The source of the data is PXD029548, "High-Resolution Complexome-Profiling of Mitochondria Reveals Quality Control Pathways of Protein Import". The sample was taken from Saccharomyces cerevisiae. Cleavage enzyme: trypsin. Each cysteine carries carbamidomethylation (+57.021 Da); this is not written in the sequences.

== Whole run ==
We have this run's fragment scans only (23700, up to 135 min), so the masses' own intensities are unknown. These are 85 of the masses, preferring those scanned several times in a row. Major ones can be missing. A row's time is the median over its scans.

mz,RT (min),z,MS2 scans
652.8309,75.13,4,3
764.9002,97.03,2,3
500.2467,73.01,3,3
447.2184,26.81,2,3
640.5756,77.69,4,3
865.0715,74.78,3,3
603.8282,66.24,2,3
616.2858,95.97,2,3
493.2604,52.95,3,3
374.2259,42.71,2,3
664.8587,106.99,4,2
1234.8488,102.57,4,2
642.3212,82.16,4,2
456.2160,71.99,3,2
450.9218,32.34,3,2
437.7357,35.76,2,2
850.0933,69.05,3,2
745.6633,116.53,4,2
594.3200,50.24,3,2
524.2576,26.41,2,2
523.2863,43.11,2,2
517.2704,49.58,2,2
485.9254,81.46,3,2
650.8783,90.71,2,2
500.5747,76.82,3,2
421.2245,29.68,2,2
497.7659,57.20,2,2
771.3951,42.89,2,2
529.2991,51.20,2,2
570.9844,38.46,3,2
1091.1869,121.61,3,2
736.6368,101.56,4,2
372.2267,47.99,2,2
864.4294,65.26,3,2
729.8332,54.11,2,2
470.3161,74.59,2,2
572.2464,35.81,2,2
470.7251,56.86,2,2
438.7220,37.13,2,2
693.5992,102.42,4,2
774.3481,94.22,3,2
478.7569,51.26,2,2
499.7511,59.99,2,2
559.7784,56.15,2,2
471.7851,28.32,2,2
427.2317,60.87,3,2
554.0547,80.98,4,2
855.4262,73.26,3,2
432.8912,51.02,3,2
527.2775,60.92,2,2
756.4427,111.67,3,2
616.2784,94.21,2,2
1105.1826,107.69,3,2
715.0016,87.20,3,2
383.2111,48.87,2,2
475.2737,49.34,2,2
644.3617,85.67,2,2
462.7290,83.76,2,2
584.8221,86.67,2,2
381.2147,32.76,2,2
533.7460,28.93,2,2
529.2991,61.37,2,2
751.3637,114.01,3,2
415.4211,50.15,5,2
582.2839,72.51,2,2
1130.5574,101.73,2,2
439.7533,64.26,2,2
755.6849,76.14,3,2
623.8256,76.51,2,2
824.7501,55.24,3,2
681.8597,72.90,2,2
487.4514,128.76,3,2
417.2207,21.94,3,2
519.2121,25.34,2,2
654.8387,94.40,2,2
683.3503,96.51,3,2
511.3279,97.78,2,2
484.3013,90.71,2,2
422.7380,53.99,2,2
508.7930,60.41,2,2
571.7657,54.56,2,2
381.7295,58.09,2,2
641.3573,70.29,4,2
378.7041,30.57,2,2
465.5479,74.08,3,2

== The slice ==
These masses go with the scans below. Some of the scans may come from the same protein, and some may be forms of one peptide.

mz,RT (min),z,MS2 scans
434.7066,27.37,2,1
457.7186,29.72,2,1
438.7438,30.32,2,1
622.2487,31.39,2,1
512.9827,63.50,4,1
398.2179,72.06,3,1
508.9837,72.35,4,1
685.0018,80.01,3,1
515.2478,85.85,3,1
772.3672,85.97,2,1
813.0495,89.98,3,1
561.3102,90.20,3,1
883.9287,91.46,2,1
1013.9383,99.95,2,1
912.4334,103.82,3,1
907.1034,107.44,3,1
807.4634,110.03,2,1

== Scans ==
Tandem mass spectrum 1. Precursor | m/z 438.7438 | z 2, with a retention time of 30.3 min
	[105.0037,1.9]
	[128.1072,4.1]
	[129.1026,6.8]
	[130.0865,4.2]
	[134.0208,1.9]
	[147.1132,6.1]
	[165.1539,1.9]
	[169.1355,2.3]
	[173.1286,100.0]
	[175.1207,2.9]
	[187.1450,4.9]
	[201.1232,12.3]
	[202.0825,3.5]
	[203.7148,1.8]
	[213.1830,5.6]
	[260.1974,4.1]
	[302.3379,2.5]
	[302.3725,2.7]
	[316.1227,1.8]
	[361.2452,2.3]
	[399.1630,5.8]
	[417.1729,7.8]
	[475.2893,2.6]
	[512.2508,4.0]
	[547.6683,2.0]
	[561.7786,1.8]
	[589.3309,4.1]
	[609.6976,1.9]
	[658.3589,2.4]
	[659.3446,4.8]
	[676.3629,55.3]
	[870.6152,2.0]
Call: SLSNNTLK - confident, 99%
Labelled peaks: 129.1026 = y1-H2O; 130.0865 = y1-NH3; 147.1132 = y1; 173.1286 = a2; 201.1232 = b2; 202.0825 = internal SN; 260.1974 = y2; 361.2452 = y3; 417.1729 = internal SNNT; 475.2893 = y4; 589.3309 = y5; 658.3589 = y6-H2O; 676.3629 = y6

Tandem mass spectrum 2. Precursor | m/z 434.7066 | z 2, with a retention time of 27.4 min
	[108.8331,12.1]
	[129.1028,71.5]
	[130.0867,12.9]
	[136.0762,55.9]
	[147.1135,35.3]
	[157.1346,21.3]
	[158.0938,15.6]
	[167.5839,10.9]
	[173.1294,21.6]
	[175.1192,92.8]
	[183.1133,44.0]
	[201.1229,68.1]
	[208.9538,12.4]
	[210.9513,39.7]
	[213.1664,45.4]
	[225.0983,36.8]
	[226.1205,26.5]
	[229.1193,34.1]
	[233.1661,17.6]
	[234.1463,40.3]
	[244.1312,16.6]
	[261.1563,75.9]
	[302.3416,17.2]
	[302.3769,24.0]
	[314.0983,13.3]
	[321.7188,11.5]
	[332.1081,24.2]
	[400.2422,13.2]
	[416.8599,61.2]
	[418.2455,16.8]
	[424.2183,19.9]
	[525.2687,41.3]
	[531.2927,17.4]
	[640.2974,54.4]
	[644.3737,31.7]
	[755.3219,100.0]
Call: LDDTYNK - confident, 99%
Labelled peaks: 129.1028 = y1-H2O; 130.0867 = y1-NH3; 136.0762 = Y immonium; 147.1135 = y1; 201.1229 = a2; 229.1193 = b2; 244.1312 = y2-NH3; 261.1563 = y2; 314.0983 = internal DDT-H2O; 332.1081 = internal DDT; 424.2183 = y3; 525.2687 = y4; 640.2974 = y5; 755.3219 = y6

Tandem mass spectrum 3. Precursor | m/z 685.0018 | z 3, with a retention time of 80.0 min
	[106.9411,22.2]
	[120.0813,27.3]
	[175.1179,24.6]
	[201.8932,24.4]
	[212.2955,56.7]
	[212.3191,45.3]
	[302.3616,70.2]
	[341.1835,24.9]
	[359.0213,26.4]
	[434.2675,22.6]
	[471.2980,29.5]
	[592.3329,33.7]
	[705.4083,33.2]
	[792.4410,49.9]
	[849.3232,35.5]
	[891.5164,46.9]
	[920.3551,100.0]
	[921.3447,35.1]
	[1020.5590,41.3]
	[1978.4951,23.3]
Call: NRM[Oxidation]DSDGGAIEVSLSAISSK - probable, 90%
Labelled peaks: 434.2675 = y4; 592.3329 = y6; 705.4083 = y7; 792.4410 = y8; 849.3232 = b8; 891.5164 = y9; 920.3551 = b9; 1020.5590 = y10

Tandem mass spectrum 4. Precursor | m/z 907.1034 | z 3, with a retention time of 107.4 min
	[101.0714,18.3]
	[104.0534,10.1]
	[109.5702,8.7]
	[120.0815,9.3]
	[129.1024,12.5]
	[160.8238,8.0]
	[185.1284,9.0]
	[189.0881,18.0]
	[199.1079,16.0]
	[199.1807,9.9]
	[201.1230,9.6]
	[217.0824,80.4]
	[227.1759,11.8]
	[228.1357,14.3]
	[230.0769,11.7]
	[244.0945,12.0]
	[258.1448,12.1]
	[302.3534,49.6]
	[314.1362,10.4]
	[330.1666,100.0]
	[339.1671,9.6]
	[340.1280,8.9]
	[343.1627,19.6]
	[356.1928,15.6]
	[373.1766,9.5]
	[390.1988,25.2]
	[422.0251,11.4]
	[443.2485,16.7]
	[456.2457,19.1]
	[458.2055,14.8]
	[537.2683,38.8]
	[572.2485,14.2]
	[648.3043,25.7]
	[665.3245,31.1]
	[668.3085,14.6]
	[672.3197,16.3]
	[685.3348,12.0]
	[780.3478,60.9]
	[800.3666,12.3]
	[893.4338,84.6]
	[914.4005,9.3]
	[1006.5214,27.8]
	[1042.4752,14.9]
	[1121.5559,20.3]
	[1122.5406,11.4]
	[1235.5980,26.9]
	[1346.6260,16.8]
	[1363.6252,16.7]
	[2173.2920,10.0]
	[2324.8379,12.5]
Call: SELLNDPTMQNLQNDILDQFNEK - confident, 99%
Labelled peaks: 101.0714 = Q immonium; 104.0534 = M immonium; 120.0815 = F immonium; 129.1024 = y1-H2O; 189.0881 = a2; 199.1079 = internal PT; 199.1807 = internal LL-CO; 217.0824 = b2; 227.1759 = internal LL; 228.1357 = internal LN; 230.0769 = internal ND; 244.0945 = internal DQ; 258.1448 = y2-H2O; 314.1362 = internal DPT; 330.1666 = b3; 343.1627 = internal LND; 356.1928 = internal QNL; 373.1766 = y3-NH3; 390.1988 = y3; 443.2485 = b4; 456.2457 = internal LLND; 458.2055 = internal PTMQ; 537.2683 = y4; 572.2485 = internal PTMQN; 648.3043 = y5-NH3; 665.3245 = y5; 672.3197 = b6; 685.3348 = internal PTMQNL; 780.3478 = y6; 893.4338 = y7; 1006.5214 = y8; 1121.5559 = y9; 1235.5980 = y10; 1346.6260 = y11-NH3

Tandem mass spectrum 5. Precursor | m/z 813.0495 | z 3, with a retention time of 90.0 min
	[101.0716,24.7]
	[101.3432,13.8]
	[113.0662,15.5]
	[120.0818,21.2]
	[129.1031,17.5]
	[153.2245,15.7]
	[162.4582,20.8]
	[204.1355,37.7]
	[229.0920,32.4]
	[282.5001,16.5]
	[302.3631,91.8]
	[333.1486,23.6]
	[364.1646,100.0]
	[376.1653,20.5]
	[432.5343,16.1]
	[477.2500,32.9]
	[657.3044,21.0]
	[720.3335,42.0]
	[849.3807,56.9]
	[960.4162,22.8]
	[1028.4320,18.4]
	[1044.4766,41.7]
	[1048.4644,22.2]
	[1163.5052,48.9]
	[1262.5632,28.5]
Call: NNFGQISDVSIVDAQENEICGK - probable, 90%
Labelled peaks: 101.0716 = Q immonium; 120.0818 = F immonium; 129.1031 = y1-H2O; 204.1355 = y2; 229.0920 = b2; 364.1646 = y3; 376.1653 = b3; 477.2500 = y4; 657.3044 = b6-NH3; 720.3335 = y6; 849.3807 = y7; 960.4162 = y8-NH3; 1044.4766 = b10-H2O; 1048.4644 = y9; 1163.5052 = y10; 1262.5632 = y11

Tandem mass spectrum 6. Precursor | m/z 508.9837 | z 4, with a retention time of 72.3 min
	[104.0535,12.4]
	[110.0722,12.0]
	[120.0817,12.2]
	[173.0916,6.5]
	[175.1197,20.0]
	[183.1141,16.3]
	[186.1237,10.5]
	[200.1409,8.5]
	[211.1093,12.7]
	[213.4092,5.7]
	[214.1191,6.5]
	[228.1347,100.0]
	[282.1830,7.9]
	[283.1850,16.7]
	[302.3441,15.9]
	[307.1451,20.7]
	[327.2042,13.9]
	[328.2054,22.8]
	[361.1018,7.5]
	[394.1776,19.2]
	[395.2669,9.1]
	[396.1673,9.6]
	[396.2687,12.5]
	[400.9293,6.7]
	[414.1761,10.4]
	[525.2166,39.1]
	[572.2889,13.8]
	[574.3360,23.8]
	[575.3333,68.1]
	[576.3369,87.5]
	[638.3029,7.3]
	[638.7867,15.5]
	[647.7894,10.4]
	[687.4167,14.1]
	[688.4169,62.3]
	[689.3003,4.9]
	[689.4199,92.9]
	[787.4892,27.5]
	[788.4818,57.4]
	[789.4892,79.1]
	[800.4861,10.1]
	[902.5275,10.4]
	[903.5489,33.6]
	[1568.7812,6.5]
Call: EFHLIHESGEDTLMSCK - probable, 90%
Labelled peaks: 104.0535 = M immonium; 110.0722 = H immonium; 120.0817 = F immonium; 307.1451 = y2; 394.1776 = y3; 396.1673 = b3-H2O; 414.1761 = b3; 525.2166 = y4; 638.3029 = y5; 638.7867 = b11-H2O^2; 647.7894 = b11^2; 689.3003 = b12-H2O^2

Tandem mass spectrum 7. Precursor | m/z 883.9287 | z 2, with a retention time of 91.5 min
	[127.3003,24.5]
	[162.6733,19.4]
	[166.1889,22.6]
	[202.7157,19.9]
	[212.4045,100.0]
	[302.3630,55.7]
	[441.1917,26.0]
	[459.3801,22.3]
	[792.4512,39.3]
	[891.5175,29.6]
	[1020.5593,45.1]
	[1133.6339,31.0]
Relative to scan 3, this peptide measures about 286.14 Da lighter. Recurring here: that scan's y8, y9 and y10.
Call: MDSDGGAIEVSLSAISSK - possible, 60%
Labelled peaks: 792.4512 = y8; 891.5175 = y9; 1020.5593 = y10; 1133.6339 = y11

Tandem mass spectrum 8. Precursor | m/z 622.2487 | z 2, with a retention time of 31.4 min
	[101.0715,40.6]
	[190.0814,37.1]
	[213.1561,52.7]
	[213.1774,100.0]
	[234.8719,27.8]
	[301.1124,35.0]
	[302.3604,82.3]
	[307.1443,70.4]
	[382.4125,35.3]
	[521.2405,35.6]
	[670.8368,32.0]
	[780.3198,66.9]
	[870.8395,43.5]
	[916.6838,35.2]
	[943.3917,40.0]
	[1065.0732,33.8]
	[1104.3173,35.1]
Call: DGQYSGDVDCK - probable, 90%
Labelled peaks: 101.0715 = Q immonium; 301.1124 = b3; 307.1443 = y2; 521.2405 = y4; 780.3198 = y7; 943.3917 = y8

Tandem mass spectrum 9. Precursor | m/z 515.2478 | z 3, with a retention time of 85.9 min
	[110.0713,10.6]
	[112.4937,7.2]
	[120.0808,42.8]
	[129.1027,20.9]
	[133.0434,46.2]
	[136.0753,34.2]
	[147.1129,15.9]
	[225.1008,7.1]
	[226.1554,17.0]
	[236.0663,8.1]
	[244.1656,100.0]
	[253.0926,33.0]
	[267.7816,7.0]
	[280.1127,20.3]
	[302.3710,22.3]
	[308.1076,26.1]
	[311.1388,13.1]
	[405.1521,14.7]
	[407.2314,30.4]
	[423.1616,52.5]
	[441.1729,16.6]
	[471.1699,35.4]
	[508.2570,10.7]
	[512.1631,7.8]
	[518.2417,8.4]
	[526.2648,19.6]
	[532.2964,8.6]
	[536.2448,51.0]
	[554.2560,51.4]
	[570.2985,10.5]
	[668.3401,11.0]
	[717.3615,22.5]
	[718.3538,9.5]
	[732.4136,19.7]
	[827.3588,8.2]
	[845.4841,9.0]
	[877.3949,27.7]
Call: DHSTLICFYYPK - confident, 99%
Labelled peaks: 110.0713 = H immonium; 120.0808 = F immonium; 129.1027 = y1-H2O; 133.0434 = C(cam) immonium; 136.0753 = Y immonium; 147.1129 = y1; 225.1008 = a2; 226.1554 = y2-H2O; 244.1656 = y2; 253.0926 = b2; 280.1127 = internal CF-CO; 308.1076 = internal CF; 311.1388 = internal FY; 407.2314 = y3; 423.1616 = b4-H2O; 441.1729 = b4; 471.1699 = internal CFY; 526.2648 = a5; 536.2448 = b5-H2O; 554.2560 = b5; 570.2985 = y4; 717.3615 = y5; 877.3949 = y6

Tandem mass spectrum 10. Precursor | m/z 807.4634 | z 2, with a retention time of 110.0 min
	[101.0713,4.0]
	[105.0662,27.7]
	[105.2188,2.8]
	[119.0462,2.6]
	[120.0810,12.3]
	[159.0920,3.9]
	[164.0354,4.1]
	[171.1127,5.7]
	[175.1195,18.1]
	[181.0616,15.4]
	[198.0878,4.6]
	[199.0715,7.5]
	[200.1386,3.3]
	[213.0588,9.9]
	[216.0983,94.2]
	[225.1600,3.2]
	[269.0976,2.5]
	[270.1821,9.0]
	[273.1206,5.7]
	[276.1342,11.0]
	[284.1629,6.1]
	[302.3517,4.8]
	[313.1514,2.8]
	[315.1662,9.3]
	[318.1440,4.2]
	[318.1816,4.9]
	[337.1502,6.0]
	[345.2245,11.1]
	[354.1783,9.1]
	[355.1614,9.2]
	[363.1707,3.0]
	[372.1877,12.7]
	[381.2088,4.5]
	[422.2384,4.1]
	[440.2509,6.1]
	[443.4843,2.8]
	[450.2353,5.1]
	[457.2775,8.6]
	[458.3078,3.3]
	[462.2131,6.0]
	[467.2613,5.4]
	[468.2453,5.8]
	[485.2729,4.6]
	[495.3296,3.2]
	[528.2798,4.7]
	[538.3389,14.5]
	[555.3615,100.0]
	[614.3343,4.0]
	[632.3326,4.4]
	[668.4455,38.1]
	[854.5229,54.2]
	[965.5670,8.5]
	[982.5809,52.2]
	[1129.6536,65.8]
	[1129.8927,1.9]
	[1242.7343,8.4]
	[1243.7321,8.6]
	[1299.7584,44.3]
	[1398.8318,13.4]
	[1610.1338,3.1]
Call: SQVGLFQWLPLGLR - confident, 99%
Labelled peaks: 101.0713 = Q immonium; 120.0810 = F immonium; 159.0920 = W immonium; 171.1127 = internal GL; 175.1195 = y1; 198.0878 = b2-H2O; 199.0715 = b2-NH3; 216.0983 = b2; 270.1821 = internal VGL; 276.1342 = internal FQ; 315.1662 = b3; 318.1816 = internal GLF; 345.2245 = y3; 354.1783 = b4-H2O; 355.1614 = b4-NH3; 372.1877 = b4; 457.2775 = a5; 458.3078 = y4; 462.2131 = internal FQW; 467.2613 = b5-H2O; 468.2453 = b5-NH3; 485.2729 = b5; 538.3389 = y5-NH3; 555.3615 = y5; 614.3343 = b6-H2O; 668.4455 = y6; 854.5229 = y7; 965.5670 = y8-NH3; 982.5809 = y8; 1129.6536 = y9; 1242.7343 = y10; 1243.7321 = y10 isotope; 1299.7584 = y11; 1398.8318 = y12

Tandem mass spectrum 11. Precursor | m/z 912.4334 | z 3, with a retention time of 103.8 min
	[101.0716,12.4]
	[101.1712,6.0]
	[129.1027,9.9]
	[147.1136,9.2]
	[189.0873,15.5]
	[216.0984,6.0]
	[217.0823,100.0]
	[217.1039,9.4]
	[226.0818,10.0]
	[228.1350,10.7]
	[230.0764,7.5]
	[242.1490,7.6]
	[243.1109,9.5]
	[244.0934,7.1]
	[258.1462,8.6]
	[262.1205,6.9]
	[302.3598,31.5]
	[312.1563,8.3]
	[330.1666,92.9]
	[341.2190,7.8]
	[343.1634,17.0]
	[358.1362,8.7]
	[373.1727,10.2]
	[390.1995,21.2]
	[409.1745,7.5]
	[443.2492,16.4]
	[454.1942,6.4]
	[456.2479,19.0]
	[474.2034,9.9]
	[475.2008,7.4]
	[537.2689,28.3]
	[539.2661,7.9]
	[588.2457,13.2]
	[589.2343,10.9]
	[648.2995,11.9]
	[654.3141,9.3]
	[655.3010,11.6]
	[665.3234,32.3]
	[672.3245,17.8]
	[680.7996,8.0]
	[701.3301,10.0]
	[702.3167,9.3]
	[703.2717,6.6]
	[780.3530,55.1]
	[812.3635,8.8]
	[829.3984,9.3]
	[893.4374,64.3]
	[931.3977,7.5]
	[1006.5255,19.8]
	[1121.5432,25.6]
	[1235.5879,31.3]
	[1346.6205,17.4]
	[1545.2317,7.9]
Against scan 4, the neutral mass is about 15.99 Da heavier. Shared peaks include that scan's y3, y4, y5, y6, y7, y8, y9 and y10.
Call: SELLNDPTM[Oxidation]QNLQNDILDQFNEK - confident, 99%
Labelled peaks: 101.0716 = Q immonium; 129.1027 = y1-H2O; 147.1136 = y1; 189.0873 = a2; 216.0984 = internal DQ-CO; 217.0823 = b2; 228.1350 = internal LN; 230.0764 = internal ND; 242.1490 = internal LQ; 243.1109 = internal QN; 244.0934 = internal DQ; 258.1462 = y2-H2O; 262.1205 = internal FN; 312.1563 = b3-H2O; 330.1666 = b3; 341.2190 = internal LLN; 343.1634 = internal LND; 358.1362 = internal QND; 373.1727 = y3-NH3; 390.1995 = y3; 443.2492 = b4; 456.2479 = internal LLND; 474.2034 = internal PTM[Oxidation]Q; 537.2689 = y4; 588.2457 = internal PTM[Oxidation]QN; 648.2995 = y5-NH3; 654.3141 = b6-H2O; 655.3010 = b6-NH3; 665.3234 = y5; 672.3245 = b6; 701.3301 = internal PTM[Oxidation]QNL; 780.3530 = y6; 893.4374 = y7; 1006.5255 = y8; 1121.5432 = y9; 1235.5879 = y10; 1346.6205 = y11-NH3

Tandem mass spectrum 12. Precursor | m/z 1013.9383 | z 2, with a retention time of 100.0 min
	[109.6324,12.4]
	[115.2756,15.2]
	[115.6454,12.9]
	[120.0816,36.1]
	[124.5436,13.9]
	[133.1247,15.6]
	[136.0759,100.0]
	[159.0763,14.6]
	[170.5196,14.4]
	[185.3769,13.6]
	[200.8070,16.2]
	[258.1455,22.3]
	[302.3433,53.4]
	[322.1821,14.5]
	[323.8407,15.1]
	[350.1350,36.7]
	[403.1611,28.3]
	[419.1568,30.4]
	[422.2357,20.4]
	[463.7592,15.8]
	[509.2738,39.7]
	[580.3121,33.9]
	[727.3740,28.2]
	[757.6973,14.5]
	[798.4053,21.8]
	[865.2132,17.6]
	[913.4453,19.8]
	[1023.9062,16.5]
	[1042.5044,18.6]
Call: DAYSFASNEEDAFASFQK - probable, 90%
Labelled peaks: 120.0816 = F immonium; 136.0759 = Y immonium; 159.0763 = a2; 258.1455 = y2-NH3; 350.1350 = b3; 419.1568 = b4-H2O; 422.2357 = y3; 509.2738 = y4; 580.3121 = y5; 727.3740 = y6; 798.4053 = y7; 913.4453 = y8; 1042.5044 = y9

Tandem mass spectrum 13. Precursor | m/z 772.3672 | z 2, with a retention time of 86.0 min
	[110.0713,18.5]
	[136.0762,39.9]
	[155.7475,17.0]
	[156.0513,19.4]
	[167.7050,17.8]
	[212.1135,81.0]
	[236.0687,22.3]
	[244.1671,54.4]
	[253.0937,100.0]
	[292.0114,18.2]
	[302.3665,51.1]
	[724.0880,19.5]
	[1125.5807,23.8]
Call: DHSTLICFYYPK - possible, 60%
Labelled peaks: 110.0713 = H immonium; 136.0762 = Y immonium; 244.1671 = y2; 253.0937 = b2

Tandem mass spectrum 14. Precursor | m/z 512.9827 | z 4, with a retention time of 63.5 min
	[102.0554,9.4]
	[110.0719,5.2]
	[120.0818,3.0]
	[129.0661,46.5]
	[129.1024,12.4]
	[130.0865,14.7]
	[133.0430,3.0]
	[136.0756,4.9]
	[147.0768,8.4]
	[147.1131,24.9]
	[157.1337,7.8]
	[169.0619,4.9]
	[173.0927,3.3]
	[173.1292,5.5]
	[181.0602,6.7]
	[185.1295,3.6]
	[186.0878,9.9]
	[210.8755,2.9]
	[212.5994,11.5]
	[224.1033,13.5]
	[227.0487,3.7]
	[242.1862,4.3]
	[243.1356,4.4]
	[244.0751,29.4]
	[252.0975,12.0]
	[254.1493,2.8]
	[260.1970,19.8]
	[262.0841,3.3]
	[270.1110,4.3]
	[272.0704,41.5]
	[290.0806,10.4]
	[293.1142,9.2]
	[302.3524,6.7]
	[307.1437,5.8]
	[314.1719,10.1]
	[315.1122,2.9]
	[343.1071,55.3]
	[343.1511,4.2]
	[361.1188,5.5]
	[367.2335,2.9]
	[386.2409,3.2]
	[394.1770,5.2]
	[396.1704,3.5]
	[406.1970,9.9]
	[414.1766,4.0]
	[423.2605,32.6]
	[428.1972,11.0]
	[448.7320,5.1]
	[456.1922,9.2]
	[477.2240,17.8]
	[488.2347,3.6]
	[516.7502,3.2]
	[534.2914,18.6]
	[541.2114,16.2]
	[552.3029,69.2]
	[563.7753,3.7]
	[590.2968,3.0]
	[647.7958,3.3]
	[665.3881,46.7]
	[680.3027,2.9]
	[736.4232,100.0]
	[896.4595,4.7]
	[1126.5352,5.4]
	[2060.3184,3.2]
Compared with scan 6, the neutral mass is about 16.00 Da heavier. Shared peaks include that scan's b3, b11^2, y2 and y3. Shifted by that mass: that scan's y4 to 541.2114.
Call: EFHLIHESGEDTLM[Oxidation]SCK - probable, 90%
Labelled peaks: 102.0554 = a1; 110.0719 = H immonium; 120.0818 = F immonium; 129.1024 = y1-H2O; 130.0865 = y1-NH3; 133.0430 = C(cam) immonium; 147.1131 = y1; 307.1437 = y2; 394.1770 = y3; 396.1704 = b3-H2O; 414.1766 = b3; 488.2347 = b8-H2O^2; 516.7502 = b9-H2O^2; 541.2114 = y4; 590.2968 = y5-CH4SO; 647.7958 = b11^2

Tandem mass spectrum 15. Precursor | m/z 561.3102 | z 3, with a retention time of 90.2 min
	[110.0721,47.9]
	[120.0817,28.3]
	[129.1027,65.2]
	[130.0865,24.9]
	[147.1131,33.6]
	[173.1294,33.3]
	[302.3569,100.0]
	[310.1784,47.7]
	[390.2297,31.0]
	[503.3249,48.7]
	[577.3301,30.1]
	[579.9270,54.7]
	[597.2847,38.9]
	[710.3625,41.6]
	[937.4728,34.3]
Call: LSHAMGIPLCVIVGSK - probable, 90%
Labelled peaks: 110.0721 = H immonium; 129.1027 = y1-H2O; 130.0865 = y1-NH3; 147.1131 = y1; 173.1294 = a2; 390.2297 = y4; 503.3249 = y5; 597.2847 = b6; 710.3625 = b7

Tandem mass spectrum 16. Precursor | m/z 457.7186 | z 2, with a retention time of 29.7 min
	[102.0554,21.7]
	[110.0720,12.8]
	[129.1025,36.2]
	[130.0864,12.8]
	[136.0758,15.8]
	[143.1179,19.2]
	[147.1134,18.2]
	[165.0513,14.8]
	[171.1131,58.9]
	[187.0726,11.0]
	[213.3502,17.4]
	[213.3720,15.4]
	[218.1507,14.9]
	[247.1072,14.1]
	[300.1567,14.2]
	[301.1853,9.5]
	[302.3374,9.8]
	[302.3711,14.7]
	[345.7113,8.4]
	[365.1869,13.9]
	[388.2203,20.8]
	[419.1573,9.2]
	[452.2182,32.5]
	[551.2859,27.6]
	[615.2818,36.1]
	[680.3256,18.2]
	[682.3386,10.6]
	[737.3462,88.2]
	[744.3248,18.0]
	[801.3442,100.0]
Call: LGEYSM[Oxidation]AK - confident, 99%
Labelled peaks: 102.0554 = E immonium; 129.1025 = y1-H2O; 130.0864 = y1-NH3; 136.0758 = Y immonium; 143.1179 = a2; 147.1134 = y1; 171.1131 = b2; 187.0726 = internal GE; 218.1507 = y2; 300.1567 = b3; 301.1853 = y3-CH4SO; 365.1869 = y3; 388.2203 = y4-CH4SO; 452.2182 = y4; 551.2859 = y5-CH4SO; 615.2818 = y5; 680.3256 = y6-CH4SO; 737.3462 = y7-CH4SO; 744.3248 = y6; 801.3442 = y7

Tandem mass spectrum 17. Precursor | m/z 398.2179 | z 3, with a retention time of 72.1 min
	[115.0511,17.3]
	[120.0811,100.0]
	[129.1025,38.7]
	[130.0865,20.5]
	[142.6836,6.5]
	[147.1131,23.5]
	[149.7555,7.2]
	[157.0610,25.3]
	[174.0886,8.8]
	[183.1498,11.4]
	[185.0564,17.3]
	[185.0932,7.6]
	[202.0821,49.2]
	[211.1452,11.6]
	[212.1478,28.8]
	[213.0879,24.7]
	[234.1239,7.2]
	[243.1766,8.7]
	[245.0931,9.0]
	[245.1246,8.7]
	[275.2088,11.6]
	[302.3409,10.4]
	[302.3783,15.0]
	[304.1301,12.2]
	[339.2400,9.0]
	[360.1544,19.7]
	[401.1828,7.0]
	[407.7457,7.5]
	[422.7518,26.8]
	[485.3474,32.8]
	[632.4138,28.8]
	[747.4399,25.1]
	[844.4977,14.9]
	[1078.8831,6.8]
Call: SNFPDFPLKK - confident, 99%
Labelled peaks: 120.0811 = F immonium; 129.1025 = y1-H2O; 130.0865 = y1-NH3; 147.1131 = y1; 174.0886 = a2; 183.1498 = internal PL-CO; 185.0564 = b2-NH3; 185.0932 = internal PD-CO; 202.0821 = b2; 211.1452 = internal PL; 213.0879 = internal PD; 243.1766 = y4^2; 275.2088 = y2; 339.2400 = internal PLK; 360.1544 = internal FPD; 422.7518 = y7^2; 485.3474 = y4; 632.4138 = y5; 747.4399 = y6; 844.4977 = y7

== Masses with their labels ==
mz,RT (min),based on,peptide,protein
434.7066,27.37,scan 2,LDDTYNK,AIM10
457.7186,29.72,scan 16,LGEYSM[Oxidation]AK,FIS1
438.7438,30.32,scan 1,SLSNNTLK,AIM10
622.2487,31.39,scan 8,DGQYSGDVDCK,AIM10
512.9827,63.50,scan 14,EFHLIHESGEDTLM[Oxidation]SCK,AIM10
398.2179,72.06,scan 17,SNFPDFPLKK,AIM10
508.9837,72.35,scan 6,EFHLIHESGEDTLMSCK,AIM10
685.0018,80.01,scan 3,NRM[Oxidation]DSDGGAIEVSLSAISSK,AIM10
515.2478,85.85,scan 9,DHSTLICFYYPK,AIM10
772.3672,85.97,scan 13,DHSTLICFYYPK (uncertain),"AIM10, if the peptide is right"
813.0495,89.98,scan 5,NNFGQISDVSIVDAQENEICGK,AIM10
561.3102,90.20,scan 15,LSHAMGIPLCVIVGSK,AIM10
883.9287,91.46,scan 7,MDSDGGAIEVSLSAISSK (uncertain),"AIM10, if the peptide is right"
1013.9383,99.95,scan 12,DAYSFASNEEDAFASFQK,AIM10
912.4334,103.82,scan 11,SELLNDPTM[Oxidation]QNLQNDILDQFNEK,AIM10
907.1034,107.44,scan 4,SELLNDPTMQNLQNDILDQFNEK,AIM10
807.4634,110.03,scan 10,SQVGLFQWLPLGLR,AIM10

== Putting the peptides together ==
- Scans 1, 2, 3, 4, 5, 6, 8, 9, 10, 11, 12, 14, 15 and 17: 12 peptides of Probable proline--tRNA ligase, mitochondrial (AIM10, P39965). These scans cover residues 18-25, 42-55, 66-85, 165-189, 215-231, 249-259, 265-276, 333-342, 346-367, 467-489 and 498-513 of its 576 residues. Scans 7 and 13 may belong here too.